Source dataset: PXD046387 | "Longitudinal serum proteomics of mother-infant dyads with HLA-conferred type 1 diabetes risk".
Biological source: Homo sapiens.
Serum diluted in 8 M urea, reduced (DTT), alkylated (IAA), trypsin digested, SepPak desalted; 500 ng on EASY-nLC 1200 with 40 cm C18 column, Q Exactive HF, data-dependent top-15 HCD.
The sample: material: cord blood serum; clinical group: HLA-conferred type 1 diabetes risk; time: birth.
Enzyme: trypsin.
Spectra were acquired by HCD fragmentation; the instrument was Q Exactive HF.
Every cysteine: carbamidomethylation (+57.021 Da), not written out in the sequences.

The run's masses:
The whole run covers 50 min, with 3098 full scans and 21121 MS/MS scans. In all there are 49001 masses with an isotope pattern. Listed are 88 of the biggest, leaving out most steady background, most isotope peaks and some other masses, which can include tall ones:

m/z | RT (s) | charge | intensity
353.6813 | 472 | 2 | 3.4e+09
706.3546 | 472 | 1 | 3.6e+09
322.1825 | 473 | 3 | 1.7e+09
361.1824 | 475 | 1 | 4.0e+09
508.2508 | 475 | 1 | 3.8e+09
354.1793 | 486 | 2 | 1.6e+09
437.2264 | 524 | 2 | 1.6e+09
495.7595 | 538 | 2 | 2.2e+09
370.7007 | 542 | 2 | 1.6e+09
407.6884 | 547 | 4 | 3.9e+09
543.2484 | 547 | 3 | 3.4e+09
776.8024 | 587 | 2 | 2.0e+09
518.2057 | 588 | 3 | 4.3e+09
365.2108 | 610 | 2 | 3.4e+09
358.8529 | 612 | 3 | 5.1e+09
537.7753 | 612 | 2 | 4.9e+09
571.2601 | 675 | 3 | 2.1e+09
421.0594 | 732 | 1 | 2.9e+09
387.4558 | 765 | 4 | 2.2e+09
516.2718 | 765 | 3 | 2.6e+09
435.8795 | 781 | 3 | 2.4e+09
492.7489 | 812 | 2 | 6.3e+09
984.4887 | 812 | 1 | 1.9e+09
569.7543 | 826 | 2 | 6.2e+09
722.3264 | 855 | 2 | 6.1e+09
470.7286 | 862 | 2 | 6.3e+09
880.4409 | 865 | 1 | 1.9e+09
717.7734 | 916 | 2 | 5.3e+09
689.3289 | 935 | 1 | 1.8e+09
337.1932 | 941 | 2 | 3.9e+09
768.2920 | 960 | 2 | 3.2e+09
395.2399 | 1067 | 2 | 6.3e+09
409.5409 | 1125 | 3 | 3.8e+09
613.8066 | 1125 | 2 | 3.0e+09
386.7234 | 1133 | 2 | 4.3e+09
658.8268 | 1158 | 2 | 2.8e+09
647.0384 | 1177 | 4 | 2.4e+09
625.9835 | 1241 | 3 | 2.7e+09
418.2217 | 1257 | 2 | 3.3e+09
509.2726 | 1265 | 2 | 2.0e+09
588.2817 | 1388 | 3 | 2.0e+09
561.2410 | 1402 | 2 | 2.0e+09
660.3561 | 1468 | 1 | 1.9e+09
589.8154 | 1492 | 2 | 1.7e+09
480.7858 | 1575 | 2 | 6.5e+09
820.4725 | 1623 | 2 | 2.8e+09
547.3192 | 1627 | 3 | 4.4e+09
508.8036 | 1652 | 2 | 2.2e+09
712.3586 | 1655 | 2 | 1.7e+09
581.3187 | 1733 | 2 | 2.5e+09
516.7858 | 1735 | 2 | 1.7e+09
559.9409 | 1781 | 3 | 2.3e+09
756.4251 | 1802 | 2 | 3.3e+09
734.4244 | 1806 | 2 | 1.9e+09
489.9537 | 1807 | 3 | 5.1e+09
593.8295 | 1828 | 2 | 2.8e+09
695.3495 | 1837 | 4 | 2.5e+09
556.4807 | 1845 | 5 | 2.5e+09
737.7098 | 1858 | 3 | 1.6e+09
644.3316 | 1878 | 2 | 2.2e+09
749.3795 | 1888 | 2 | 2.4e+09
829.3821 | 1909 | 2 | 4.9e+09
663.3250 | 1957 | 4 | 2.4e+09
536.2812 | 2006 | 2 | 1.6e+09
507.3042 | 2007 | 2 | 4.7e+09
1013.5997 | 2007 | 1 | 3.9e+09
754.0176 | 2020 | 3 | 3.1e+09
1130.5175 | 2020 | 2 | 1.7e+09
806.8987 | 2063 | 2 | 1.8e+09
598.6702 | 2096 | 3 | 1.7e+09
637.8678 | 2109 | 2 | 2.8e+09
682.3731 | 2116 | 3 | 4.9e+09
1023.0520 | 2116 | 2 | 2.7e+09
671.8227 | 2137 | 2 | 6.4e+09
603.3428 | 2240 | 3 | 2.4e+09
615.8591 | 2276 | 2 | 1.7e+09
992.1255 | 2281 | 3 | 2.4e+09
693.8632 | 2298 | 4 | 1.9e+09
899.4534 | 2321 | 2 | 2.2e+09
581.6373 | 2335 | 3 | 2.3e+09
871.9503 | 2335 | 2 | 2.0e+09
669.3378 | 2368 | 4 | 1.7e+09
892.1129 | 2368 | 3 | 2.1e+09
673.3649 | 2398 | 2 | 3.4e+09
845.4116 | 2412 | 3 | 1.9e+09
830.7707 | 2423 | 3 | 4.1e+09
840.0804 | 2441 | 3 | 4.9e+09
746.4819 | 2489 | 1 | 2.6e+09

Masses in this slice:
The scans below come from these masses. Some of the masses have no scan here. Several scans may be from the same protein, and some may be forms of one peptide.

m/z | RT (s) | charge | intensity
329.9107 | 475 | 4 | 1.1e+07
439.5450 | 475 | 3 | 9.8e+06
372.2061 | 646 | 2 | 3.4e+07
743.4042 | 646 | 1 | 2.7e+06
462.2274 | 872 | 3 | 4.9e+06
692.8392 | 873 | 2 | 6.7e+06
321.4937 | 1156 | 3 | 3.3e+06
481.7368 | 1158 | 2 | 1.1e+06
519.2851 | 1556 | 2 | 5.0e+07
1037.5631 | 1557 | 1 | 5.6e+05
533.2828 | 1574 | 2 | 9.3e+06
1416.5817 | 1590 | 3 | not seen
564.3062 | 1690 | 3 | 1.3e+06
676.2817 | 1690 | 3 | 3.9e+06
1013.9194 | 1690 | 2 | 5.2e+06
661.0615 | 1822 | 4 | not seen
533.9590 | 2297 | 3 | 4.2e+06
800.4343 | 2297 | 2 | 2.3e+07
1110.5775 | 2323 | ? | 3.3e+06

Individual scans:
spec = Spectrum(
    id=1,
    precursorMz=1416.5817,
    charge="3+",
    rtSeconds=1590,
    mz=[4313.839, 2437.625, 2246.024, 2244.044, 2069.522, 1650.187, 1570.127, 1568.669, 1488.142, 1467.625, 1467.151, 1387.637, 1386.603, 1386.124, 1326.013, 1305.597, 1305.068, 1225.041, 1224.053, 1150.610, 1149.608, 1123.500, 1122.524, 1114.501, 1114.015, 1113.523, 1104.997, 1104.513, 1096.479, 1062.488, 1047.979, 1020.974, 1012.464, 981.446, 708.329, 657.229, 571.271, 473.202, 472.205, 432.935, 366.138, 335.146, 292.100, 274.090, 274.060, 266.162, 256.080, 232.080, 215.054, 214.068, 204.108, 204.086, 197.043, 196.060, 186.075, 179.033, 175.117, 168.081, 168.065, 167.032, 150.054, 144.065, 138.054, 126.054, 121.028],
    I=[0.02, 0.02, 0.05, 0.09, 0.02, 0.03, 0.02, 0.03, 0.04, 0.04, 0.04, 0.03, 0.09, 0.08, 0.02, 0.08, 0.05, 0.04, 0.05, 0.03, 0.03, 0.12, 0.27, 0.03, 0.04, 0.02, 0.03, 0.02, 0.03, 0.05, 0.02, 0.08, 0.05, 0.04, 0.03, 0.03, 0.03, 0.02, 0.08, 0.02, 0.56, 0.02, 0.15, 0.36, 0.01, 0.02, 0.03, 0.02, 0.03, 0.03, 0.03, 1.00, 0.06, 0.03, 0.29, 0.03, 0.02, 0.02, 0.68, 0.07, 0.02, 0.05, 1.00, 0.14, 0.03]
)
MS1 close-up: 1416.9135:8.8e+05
Fragment matches: 175.12 y1 +R, 335.15 y2 +C, 472.21 y3 +H, 571.27 y4 +V, 708.33 y5 +H, 981.45 y7 +CL, 138.05 HexNAc fragment oxonium, 144.07 HexNAc fragment oxonium, 168.07 HexNAc-2H2O oxonium, 186.08 HexNAc-H2O oxonium, 204.09 HexNAc oxonium, 274.09 NeuAc-H2O oxonium, 292.10 NeuAc oxonium, 366.14 HexHexNAc oxonium, 657.23 HexHexNAcNeuAc oxonium, 1020.97 Y0^2+, 1122.52 Y1^2+, 1224.05 Y2^2+, 1305.07 Y3^2+
Possible sequences:
* LSDLSIN(HexNAc4Hex5NeuAc2)STECLHVHCR via the M+2 peak	90%
Protein: Complement factor I (CFI, P05156)

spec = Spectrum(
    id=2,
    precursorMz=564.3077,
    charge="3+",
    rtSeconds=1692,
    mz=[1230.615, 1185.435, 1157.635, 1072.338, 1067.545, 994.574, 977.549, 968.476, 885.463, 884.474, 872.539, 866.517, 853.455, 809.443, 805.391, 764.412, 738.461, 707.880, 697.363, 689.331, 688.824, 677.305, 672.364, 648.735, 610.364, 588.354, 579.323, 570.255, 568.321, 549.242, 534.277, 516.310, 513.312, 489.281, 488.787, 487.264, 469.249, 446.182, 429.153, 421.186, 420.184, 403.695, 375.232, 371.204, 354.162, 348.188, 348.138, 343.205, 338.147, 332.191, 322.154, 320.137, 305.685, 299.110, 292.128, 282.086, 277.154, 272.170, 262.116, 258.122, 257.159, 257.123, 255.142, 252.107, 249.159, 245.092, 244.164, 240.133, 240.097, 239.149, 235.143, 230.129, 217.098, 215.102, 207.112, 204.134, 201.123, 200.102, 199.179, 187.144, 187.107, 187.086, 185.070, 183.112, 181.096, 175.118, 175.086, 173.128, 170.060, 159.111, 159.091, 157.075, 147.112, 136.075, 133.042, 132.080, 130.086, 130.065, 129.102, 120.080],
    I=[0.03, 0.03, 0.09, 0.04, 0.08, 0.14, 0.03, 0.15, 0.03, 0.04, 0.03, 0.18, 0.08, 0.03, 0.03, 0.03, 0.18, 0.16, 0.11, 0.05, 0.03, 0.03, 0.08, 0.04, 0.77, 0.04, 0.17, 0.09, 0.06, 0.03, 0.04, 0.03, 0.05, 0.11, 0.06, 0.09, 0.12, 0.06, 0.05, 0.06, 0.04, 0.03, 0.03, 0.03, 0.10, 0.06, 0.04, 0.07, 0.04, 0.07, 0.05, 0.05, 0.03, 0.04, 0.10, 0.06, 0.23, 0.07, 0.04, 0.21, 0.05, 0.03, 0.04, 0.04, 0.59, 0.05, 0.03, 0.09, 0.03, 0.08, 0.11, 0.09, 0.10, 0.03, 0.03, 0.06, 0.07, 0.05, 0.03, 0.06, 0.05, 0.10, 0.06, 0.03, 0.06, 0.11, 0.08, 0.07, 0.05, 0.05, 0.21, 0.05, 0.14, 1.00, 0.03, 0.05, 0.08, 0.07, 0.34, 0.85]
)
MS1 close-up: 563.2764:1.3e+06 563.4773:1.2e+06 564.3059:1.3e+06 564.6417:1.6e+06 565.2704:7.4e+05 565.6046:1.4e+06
Fragment matches: 175.12 y1 +R, 272.17 y2 +P, 343.21 y3 +A, 513.31 y5 +GL, 257.16 y5^2+, 610.36 y6 +P, 305.69 y6^2+, 738.46 y7 +K, 866.52 y8 +Q, 994.57 y9 +Q, 1157.64 y10 +Y, 579.32 y10^2+, 672.36 y11^2+ +W, 707.88 y12^2+ +A, 764.41 y13^2+ +L, 277.15 b2 +YL, 348.19 b3 +A, 255.14 y2-NH3, 977.55 y9-NH3, 489.28 y9-NH3^2+, 249.16 a2, 230.13 AW-CO internal, 257.12 QQ internal, 258.12 AW internal, 292.13 YQ internal, 371.20 LAW internal, 420.18 YQQ internal, 421.19 AWY internal, 549.24 AWYQ internal, 136.08 immonium Y, 159.09 immonium W
Possible sequences:
* YLAWYQQKPGLAPR	99%
Protein: Immunoglobulin kappa variable 3D-20 (IGKV3D-20, A0A0C4DH25)

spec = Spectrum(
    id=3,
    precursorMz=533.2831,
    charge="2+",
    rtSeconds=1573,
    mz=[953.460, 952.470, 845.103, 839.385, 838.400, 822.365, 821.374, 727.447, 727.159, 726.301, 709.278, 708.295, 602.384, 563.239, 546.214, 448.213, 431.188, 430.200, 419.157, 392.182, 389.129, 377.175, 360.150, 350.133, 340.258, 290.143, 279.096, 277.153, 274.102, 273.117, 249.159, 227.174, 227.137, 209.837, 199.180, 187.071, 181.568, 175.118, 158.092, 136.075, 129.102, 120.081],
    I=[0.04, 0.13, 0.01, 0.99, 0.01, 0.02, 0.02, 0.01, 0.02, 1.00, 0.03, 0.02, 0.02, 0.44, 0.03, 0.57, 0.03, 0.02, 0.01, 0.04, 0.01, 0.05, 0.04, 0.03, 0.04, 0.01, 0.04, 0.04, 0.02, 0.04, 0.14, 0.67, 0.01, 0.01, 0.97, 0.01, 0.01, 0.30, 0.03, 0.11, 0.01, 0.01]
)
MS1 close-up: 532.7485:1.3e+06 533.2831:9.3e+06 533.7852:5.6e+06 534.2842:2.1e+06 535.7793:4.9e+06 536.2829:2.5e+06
Fragment matches: 175.12 y1 +R, 290.14 y2 +S(fo), 377.18 y3 +S, 448.21 y4 +A, 563.24 y5 +D, 726.30 y6 +Y, 839.39 y7 +I, 952.47 y8 +L, 227.17 b2 +LL, 340.26 b3 +I, 158.09 y1-NH3, 273.12 y2-NH3, 360.15 y3-NH3, 430.20 y4-H2O, 431.19 y4-NH3, 546.21 y5-NH3, 708.30 y6-H2O, 709.28 y6-NH3, 821.37 y7-H2O, 822.37 y7-NH3, 199.18 a2, 187.07 DA internal, 249.16 IY-CO internal, 274.10 DAS internal, 277.15 IY internal, 279.10 YD internal, 350.13 YDA internal, 389.13 DASS(fo) internal, 392.18 IYD internal, 136.08 immonium Y
Possible sequences:
* LLIYDASS(fo)R	90%
Protein: Immunoglobulin kappa variable 3D-20 (IGKV3D-20, A0A0C4DH25)

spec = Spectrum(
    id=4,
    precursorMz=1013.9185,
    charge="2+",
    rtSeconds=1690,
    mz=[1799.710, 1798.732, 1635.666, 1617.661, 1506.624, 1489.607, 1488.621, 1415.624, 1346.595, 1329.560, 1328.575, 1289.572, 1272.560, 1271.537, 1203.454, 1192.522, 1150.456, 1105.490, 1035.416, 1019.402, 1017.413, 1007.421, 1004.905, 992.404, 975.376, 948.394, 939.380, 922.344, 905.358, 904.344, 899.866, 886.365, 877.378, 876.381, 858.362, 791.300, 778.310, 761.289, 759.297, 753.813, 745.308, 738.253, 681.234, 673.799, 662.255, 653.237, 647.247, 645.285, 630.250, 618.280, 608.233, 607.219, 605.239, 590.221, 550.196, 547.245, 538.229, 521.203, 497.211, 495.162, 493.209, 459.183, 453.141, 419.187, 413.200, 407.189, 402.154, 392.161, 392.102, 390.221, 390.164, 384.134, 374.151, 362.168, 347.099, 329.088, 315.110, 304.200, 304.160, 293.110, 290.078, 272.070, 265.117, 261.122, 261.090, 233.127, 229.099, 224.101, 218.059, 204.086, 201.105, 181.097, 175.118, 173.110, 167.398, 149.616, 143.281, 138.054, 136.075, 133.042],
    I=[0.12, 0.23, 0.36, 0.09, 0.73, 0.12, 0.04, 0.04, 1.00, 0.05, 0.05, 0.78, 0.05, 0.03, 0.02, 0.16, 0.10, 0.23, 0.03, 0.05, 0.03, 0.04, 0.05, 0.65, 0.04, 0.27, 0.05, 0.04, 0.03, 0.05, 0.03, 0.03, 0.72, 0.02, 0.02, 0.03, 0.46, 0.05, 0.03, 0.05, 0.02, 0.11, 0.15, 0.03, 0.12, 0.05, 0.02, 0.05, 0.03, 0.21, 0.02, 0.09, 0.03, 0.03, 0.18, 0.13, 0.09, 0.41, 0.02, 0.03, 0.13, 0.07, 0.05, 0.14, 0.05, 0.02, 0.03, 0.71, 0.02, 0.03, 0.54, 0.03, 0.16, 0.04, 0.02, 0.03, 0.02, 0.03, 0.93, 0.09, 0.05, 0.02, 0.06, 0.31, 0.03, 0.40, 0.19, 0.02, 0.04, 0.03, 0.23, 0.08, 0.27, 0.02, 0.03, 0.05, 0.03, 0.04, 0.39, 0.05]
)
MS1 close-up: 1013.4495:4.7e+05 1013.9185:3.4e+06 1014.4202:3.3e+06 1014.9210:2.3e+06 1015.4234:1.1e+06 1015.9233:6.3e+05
Fragment matches: 175.12 y1 +R, 304.16 y2 +E, 419.19 y3 +D, 547.25 y4 +Q, 618.28 y5 +A, 778.31 y6 +C, 877.38 y7 +V, 992.40 y8 +D, 1105.49 y9 +L, 1192.52 y10 +S, 1289.57 y11 +P, 645.29 y11^2+, 1346.60 y12 +G, 673.80 y12^2+, 1506.62 y13 +C, 753.81 y13^2+, 1635.67 y14 +E, 1798.73 y15 +Y, 899.87 y15^2+, 948.39 y16^2+ +P, 229.10 b2 +MP, 392.16 b3 +Y, 521.20 b4 +E, 681.23 b5 +C, 738.25 b6 +G, 922.34 b8 +PS, 1035.42 b9 +L, 1150.46 b10 +D, 761.29 y6-NH3, 975.38 y8-NH3, 1328.58 y12-H2O, 1329.56 y12-NH3, 1488.62 y13-H2O, 1489.61 y13-NH3, 745.31 y13-NH3^2+, 1617.66 y14-H2O, 939.38 y16-H2O^2+, 374.15 b3-H2O, 1017.41 b9-H2O, 201.11 a2, 493.21 a4, 653.24 a5, 1007.42 a9, 1004.91 precursor-H2O^2+, 218.06 CG internal, 233.13 PY-CO internal, 261.12 PY internal, 265.12 YE-CO internal, 272.07 EC-H2O internal, 290.08 EC internal, 293.11 YE internal, 315.11 CGP internal, 329.09 ECG-H2O internal, 347.10 ECG internal, 390.16 PYE internal, 413.20 PSLD internal, 453.14 YEC internal, 550.20 PYEC internal, 607.22 PYECG internal, 133.04 immonium C(cam), 136.08 immonium Y
Possible sequences:
* MPYECGPSLDVCAQDER	99%
Protein: Complement component C7 (C7, P10643)

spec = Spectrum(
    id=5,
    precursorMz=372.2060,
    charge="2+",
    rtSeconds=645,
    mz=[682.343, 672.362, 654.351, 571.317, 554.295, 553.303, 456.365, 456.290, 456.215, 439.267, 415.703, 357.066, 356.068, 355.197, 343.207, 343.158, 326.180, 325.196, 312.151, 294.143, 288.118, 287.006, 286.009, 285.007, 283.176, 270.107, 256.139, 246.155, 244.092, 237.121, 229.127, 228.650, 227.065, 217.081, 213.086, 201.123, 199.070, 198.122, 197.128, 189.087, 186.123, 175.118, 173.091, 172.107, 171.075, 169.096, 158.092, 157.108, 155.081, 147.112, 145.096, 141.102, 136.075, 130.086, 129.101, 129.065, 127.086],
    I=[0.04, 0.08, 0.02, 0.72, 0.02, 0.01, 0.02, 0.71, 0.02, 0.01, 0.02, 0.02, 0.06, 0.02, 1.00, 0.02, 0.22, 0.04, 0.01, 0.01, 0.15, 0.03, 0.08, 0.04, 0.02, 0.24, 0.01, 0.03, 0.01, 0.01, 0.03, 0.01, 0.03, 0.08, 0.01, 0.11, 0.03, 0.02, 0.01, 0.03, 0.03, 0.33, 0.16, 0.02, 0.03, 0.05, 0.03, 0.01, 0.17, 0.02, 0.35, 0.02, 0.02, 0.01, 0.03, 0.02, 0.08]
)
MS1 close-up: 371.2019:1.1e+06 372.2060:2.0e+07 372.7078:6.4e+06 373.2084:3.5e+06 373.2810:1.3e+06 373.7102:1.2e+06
Fragment matches: 175.12 y1 +R, 246.16 y2 +A, 343.21 y3 +P, 456.29 y4 +I, 228.65 y4^2+, 571.32 y5 +S(fo), 672.36 y6 +T, 173.09 b2 +AT, 288.12 b3 +S(fo), 157.11 y1-H2O, 158.09 y1-NH3, 229.13 y2-NH3, 325.20 y3-H2O, 326.18 y3-NH3, 439.27 y4-NH3, 553.30 y5-H2O, 554.30 y5-NH3, 654.35 y6-H2O, 155.08 b2-H2O, 270.11 b3-H2O, 145.10 a2, 141.10 PA-CO internal, 169.10 PA internal, 189.09 TS(fo)-CO internal, 199.07 TS(fo)-H2O internal, 217.08 TS(fo) internal
Possible sequences:
* ATS(fo)IPAR	90%
Protein: Probable non-functional immunoglobulin kappa variable 3-7 (IGKV3-7, A0A075B6H7)

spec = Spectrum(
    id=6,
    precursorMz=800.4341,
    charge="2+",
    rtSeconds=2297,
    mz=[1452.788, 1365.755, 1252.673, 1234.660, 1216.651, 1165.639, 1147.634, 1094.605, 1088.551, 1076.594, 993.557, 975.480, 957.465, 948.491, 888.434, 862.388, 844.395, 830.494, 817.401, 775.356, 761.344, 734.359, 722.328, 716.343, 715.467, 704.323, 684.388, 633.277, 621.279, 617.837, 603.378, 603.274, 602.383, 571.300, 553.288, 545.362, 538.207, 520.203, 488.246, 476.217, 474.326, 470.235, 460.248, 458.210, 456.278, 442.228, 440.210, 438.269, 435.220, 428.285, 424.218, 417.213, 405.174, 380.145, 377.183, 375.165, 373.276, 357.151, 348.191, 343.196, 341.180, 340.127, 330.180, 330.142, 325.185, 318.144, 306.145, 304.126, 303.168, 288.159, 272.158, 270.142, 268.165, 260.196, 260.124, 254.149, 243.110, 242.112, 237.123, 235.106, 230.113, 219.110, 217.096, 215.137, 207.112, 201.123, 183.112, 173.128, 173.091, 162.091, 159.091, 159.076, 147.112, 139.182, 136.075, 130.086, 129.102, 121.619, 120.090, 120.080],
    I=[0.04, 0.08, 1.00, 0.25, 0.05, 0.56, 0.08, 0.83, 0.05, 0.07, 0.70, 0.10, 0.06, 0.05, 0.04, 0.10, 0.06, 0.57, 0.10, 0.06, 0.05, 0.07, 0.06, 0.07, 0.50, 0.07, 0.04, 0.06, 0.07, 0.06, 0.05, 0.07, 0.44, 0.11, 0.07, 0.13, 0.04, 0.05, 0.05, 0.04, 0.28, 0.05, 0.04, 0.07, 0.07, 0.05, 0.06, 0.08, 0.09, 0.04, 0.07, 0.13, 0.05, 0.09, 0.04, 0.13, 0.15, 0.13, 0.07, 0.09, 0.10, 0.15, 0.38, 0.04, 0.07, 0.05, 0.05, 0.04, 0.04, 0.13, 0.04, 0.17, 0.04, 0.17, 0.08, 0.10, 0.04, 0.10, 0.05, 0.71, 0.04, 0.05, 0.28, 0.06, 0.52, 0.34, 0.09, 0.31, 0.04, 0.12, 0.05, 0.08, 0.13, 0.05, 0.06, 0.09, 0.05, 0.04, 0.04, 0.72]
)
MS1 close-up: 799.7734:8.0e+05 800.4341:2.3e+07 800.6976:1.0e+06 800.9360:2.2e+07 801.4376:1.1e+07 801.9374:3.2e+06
Fragment matches: 147.11 y1 +K, 260.20 y2 +L, 373.28 y3 +L, 474.33 y4 +T, 545.36 y5 +A, 602.38 y6 +G, 715.47 y7 +L, 830.49 y8 +D, 993.56 y9 +Y, 1094.61 y10 +T, 1165.64 y11 +A, 1252.67 y12 +S, 1365.76 y13 +I, 1452.79 y14 +S, 235.11 b2 +FS, 348.19 b3 +I, 435.22 b4 +S, 129.10 y1-H2O, 130.09 y1-NH3, 1076.59 y10-H2O, 1147.63 y11-H2O, 1234.66 y12-H2O, 617.84 y12-H2O^2+, 217.10 b2-H2O, 330.18 b3-H2O, 417.21 b4-H2O, 488.25 b5-H2O, 207.11 a2, 159.08 SA internal, 173.09 AT internal, 173.13 SI-CO internal, 183.11 SI-H2O internal, 201.12 SI internal, 215.14 TL internal, 230.11 GAT internal, 242.11 SAT-H2O internal, 254.15 ISA-H2O internal, 260.12 SAT internal, 272.16 ISA internal, 343.20 LGAT internal, 380.15 TYD internal, 120.08 immonium F, 136.08 immonium Y
Possible sequences:
* FSISATYDLGATLLK	99%
Protein: Thyroxine-binding globulin (SERPINA7, P05543)

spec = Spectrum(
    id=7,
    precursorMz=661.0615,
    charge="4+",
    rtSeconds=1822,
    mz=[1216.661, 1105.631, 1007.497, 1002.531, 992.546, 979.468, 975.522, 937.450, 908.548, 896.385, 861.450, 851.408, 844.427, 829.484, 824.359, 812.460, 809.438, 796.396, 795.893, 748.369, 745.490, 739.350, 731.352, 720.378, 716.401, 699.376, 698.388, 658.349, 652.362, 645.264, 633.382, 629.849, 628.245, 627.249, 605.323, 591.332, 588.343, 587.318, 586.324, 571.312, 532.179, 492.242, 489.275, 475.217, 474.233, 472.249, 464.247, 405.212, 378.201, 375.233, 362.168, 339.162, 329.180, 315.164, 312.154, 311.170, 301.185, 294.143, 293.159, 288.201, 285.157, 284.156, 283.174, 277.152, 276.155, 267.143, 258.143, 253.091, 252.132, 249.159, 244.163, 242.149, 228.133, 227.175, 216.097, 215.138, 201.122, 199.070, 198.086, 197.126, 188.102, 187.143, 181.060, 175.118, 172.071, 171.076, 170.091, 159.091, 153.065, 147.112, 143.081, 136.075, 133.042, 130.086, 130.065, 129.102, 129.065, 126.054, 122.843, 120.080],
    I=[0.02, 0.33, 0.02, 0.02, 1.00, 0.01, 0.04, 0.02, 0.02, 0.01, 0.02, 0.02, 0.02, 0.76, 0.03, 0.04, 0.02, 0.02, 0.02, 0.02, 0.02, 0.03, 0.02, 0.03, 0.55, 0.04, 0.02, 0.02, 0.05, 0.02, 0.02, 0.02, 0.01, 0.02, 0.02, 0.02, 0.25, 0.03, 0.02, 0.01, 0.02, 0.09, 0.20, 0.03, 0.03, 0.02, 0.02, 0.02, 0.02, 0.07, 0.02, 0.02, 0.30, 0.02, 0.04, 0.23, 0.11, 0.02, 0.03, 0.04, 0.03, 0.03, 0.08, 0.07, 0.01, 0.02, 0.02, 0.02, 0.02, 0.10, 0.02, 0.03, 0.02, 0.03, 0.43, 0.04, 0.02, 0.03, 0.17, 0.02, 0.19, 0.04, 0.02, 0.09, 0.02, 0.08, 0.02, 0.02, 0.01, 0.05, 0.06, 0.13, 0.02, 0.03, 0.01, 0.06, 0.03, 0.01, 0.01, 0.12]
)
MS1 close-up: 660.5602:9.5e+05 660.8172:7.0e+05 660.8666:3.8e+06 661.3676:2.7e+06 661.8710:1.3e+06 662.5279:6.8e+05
Fragment matches: no ion series assigned
Possible sequences: unknown

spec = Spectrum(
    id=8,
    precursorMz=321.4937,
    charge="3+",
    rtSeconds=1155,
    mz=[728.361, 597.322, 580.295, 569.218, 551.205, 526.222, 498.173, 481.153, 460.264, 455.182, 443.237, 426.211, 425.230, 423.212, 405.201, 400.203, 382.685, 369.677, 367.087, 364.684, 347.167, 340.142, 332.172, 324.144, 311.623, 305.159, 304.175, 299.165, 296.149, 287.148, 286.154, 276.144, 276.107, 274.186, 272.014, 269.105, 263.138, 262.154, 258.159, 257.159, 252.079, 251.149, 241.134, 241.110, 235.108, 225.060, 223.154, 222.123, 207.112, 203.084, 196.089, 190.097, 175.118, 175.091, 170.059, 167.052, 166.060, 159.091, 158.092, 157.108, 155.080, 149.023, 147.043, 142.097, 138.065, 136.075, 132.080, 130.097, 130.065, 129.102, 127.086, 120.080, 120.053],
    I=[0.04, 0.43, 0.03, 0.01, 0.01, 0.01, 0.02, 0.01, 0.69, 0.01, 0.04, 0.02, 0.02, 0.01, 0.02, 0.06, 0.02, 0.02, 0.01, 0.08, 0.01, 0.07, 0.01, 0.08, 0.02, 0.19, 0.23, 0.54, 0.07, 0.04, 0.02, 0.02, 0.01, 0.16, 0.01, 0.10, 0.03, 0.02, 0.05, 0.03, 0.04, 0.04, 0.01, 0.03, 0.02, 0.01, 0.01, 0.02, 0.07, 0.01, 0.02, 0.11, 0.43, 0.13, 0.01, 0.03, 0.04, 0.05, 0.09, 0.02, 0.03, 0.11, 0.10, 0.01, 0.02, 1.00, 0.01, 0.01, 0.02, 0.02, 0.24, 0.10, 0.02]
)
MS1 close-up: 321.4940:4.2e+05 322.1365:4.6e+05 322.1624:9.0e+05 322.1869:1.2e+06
Fragment matches: 175.12 y1 +R, 274.19 y2 +V, 460.26 y3 +W, 597.32 y4 +H, 299.17 y4^2+, 728.36 y5 +M, 364.68 y5^2+, 400.20 y6^2+ +A, 235.11 b2 +YA, 157.11 y1-H2O, 158.09 y1-NH3, 257.16 y2-NH3, 443.24 y3-NH3, 222.12 y3-NH3^2+, 580.30 y4-NH3, 207.11 a2, 175.09 AM-CO internal, 203.08 AM internal, 241.11 MH-CO internal, 258.16 WV-CO internal, 269.11 MH internal, 286.15 WV internal, 296.15 HW-CO internal, 324.14 HW internal, 340.14 AMH internal, 423.21 HWV internal, 455.18 MHW internal, 526.22 AMHW internal, 136.08 immonium Y, 159.09 immonium W
Possible sequences:
* YAMHWVR	99%
Protein: Immunoglobulin heavy variable 3-30-3 (IGHV3-30-3, P0DP02) (or a close relative)

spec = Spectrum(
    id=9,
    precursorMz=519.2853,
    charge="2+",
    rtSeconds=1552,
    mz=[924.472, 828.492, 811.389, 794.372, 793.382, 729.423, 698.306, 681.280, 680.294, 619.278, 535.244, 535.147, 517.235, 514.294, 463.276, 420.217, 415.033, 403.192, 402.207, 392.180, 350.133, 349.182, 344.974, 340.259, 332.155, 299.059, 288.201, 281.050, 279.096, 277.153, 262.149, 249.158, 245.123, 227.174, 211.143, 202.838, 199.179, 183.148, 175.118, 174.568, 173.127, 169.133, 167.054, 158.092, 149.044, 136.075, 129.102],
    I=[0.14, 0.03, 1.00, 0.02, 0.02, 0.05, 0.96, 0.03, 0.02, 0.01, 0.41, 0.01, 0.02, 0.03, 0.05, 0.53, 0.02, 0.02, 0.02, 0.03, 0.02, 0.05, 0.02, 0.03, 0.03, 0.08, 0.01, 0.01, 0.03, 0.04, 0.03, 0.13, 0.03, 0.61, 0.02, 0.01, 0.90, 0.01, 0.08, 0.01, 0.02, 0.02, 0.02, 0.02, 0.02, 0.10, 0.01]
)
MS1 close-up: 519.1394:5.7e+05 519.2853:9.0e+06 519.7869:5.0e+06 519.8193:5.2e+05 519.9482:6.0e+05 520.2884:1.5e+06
Against scan 3, the neutral mass is about 28.00 Da lighter. Shared peaks include scan 3's b2, b3 and y1. Moved by the same mass: that scan's y2 to 262.15, y3 to 349.18, y4 to 420.22, y5 to 535.24, y6 to 698.31.
Fragment matches: 175.12 y1 +R, 262.15 y2 +S, 349.18 y3 +S, 420.22 y4 +A, 535.24 y5 +D, 698.31 y6 +Y, 811.39 y7 +I, 924.47 y8 +L, 227.17 b2 +LL, 340.26 b3 +I, 158.09 y1-NH3, 245.12 y2-NH3, 332.16 y3-NH3, 402.21 y4-H2O, 403.19 y4-NH3, 517.24 y5-H2O, 680.29 y6-H2O, 681.28 y6-NH3, 793.38 y7-H2O, 199.18 a2, 249.16 IY-CO internal, 277.15 IY internal, 279.10 YD internal, 350.13 YDA internal, 392.18 IYD internal, 136.08 immonium Y
Possible sequences:
* LLIYDASSR	99%
Protein: Immunoglobulin kappa variable 3D-20 (IGKV3D-20, A0A0C4DH25)

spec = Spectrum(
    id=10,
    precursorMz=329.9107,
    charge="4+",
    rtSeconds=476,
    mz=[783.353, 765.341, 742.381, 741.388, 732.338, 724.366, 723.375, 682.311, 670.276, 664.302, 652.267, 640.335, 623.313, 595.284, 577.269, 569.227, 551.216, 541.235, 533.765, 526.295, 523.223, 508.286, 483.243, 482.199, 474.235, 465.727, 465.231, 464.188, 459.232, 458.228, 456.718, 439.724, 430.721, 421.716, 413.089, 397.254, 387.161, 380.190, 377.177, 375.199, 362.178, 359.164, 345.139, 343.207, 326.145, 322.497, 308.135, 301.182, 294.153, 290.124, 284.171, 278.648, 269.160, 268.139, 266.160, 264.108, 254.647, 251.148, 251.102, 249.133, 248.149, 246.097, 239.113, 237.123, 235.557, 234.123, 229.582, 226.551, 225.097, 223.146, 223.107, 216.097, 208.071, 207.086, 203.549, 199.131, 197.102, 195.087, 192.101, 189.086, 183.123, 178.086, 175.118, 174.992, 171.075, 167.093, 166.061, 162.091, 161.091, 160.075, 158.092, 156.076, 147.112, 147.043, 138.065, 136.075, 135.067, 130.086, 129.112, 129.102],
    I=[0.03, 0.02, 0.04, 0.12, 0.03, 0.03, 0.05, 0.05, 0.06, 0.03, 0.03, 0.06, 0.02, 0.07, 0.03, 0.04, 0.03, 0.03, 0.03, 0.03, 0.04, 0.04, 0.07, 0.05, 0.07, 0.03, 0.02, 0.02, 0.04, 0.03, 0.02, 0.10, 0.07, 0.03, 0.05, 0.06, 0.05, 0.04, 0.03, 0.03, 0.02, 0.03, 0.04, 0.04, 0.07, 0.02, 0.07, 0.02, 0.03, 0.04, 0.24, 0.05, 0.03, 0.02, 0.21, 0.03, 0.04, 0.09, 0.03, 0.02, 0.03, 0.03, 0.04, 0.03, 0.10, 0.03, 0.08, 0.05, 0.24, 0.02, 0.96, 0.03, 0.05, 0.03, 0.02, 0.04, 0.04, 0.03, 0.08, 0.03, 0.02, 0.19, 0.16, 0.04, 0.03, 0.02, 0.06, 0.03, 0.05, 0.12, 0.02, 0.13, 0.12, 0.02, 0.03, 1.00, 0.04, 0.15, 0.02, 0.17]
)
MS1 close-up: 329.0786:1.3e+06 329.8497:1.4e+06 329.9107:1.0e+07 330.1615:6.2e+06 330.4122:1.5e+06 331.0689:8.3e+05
Fragment matches: 147.11 y1 +K, 284.17 y2 +H, 397.25 y3 +I, 199.13 y3^2+, 526.30 y4 +E, 640.34 y5 +N, 741.39 y6 +T, 439.72 y7^2+ +H, 483.24 y8^2+ +S, 322.50 y8^3+, 533.77 y9^2+ +T, 251.10 b2 +SY, 129.10 y1-H2O, 130.09 y1-NH3, 266.16 y2-H2O, 508.29 y4-H2O, 254.65 y4-H2O^2+, 623.31 y5-NH3, 723.38 y6-H2O, 724.37 y6-NH3, 430.72 y7-H2O^2+, 474.24 y8-H2O^2+, 387.16 b7-H2O^2+, 223.11 a2, 161.09 TS-CO internal, 171.08 TS-H2O internal, 189.09 TS internal, 197.10 SH-CO internal, 207.09 SH-H2O internal, 216.10 TN internal, 225.10 SH internal, 239.11 HT internal, 251.15 IH internal, 308.14 TSH-H2O internal, 326.15 TSH internal, 345.14 TNE internal, 362.18 EIH-H2O internal, 380.19 EIH internal, 482.20 HTNE internal, 136.08 immonium Y
Possible sequences:
* SYTSHTNEIHK	99%
Protein: Complement component C7 (C7, P10643)

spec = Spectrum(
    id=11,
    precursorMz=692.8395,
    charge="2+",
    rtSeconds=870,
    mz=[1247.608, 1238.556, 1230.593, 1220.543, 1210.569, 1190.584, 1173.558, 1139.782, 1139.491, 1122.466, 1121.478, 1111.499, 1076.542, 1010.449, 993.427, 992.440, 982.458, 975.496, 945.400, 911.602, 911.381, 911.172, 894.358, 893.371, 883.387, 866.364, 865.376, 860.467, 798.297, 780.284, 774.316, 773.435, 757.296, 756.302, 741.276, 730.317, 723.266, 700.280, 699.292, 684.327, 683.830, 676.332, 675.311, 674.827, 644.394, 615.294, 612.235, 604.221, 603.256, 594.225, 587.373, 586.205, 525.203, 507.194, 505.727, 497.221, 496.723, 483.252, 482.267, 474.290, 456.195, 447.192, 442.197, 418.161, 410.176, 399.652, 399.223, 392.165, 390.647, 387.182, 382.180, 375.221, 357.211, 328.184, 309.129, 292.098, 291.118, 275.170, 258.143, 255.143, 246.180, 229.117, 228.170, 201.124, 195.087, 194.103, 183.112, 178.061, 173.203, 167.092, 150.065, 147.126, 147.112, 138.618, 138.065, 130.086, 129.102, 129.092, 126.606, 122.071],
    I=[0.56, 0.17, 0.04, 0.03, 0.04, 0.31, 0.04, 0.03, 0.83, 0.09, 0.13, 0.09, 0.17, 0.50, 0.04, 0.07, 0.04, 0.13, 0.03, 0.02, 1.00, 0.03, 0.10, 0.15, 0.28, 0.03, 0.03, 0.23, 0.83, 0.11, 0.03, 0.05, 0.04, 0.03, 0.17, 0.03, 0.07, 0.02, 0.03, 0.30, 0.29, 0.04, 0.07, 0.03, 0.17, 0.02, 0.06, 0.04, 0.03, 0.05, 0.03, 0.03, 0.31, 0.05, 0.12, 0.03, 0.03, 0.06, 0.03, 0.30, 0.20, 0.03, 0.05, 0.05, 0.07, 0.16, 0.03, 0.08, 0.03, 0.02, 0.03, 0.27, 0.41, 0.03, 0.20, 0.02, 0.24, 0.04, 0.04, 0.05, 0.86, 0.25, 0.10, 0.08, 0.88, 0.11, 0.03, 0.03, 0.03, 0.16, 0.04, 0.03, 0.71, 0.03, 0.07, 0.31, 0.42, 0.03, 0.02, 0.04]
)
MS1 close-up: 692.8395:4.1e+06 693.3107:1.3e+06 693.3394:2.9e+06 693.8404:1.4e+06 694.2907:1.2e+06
Fragment matches: 147.11 y1 +K, 246.18 y2 +V, 375.22 y3 +E, 474.29 y4 +V, 587.37 y5 +I, 644.39 y6 +G, 773.44 y7 +E, 860.47 y8 +S, 975.50 y9 +D, 1076.54 y10 +T, 1190.58 y11 +N, 1247.61 y12 +G, 195.09 b2 +HG, 309.13 b3 +N, 410.18 b4 +T, 525.20 b5 +D, 612.24 b6 +S, 741.28 b7 +E, 798.30 b8 +G, 399.65 b8^2+, 911.38 b9 +I, 456.20 b9^2+, 1010.45 b10 +V, 505.73 b10^2+, 1139.49 b11 +E, 1238.56 b12 +V, 129.10 y1-H2O, 130.09 y1-NH3, 228.17 y2-H2O, 357.21 y3-H2O, 1173.56 y11-NH3, 291.12 b3-H2O, 392.17 b4-H2O, 507.19 b5-H2O, 594.23 b6-H2O, 723.27 b7-H2O, 780.28 b8-H2O, 390.65 b8-H2O^2+, 893.37 b9-H2O, 894.36 b9-NH3, 447.19 b9-H2O^2+, 992.44 b10-H2O, 993.43 b10-NH3, 496.72 b10-H2O^2+, 1121.48 b11-H2O, 1122.47 b11-NH3, 1220.54 b12-H2O, 167.09 a2, 382.18 a4, 883.39 a9, 982.46 a10, 1111.50 a11, 1210.57 a12, 683.83 precursor-H2O^2+, 684.33 precursor-NH3^2+, 201.12 VE-CO internal, 229.12 VE internal, 328.18 VEV internal, 399.22 EGIV internal, 497.22 b10-H2O^2+ isotope
Possible sequences:
* HGNTDSEGIVEVK	99%
Protein: Complement factor I (CFI, P05156)

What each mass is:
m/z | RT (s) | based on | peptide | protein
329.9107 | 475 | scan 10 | SYTSHTNEIHK | C7
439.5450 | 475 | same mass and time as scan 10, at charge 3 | SYTSHTNEIHK | C7
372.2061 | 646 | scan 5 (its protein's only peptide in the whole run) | ATS(fo)IPAR | IGKV3-7 (rests on one peptide)
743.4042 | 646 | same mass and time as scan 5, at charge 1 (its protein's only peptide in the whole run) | ATS(fo)IPAR | IGKV3-7 (rests on one peptide)
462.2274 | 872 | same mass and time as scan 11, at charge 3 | HGNTDSEGIVEVK | CFI
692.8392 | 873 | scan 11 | HGNTDSEGIVEVK | CFI
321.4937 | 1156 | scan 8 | YAMHWVR | IGHV3-30-3 (or a close relative)
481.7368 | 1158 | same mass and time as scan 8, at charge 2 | YAMHWVR | IGHV3-30-3 (or a close relative)
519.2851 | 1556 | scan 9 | LLIYDASSR | IGKV3D-20
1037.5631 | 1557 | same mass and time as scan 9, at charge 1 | LLIYDASSR | IGKV3D-20
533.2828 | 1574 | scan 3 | LLIYDASS(fo)R | IGKV3D-20
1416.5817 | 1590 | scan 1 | LSDLSIN(HexNAc4Hex5NeuAc2)STECLHVHCR via the M+2 peak | CFI
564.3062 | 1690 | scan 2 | YLAWYQQKPGLAPR | IGKV3D-20
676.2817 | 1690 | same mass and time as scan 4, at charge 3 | MPYECGPSLDVCAQDER | C7
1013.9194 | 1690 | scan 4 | MPYECGPSLDVCAQDER | C7
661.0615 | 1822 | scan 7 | no label | -
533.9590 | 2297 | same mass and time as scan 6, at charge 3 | FSISATYDLGATLLK | SERPINA7
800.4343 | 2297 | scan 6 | FSISATYDLGATLLK | SERPINA7
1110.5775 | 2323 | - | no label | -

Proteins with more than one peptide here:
- Scans 1 and 11: 2 peptides of Complement factor I (CFI, P05156). These scans cover residues 118-130 and 171-187 of its 583 residues.
- Scans 2, 3 and 9: 2 peptides of Immunoglobulin kappa variable 3D-20 (IGKV3D-20, A0A0C4DH25). These scans cover residues 53-75 of its 116 residues.
- Scans 4 and 10: 2 peptides of Complement component C7 (C7, P10643). These scans cover residues 234-244 and 717-733 of its 843 residues.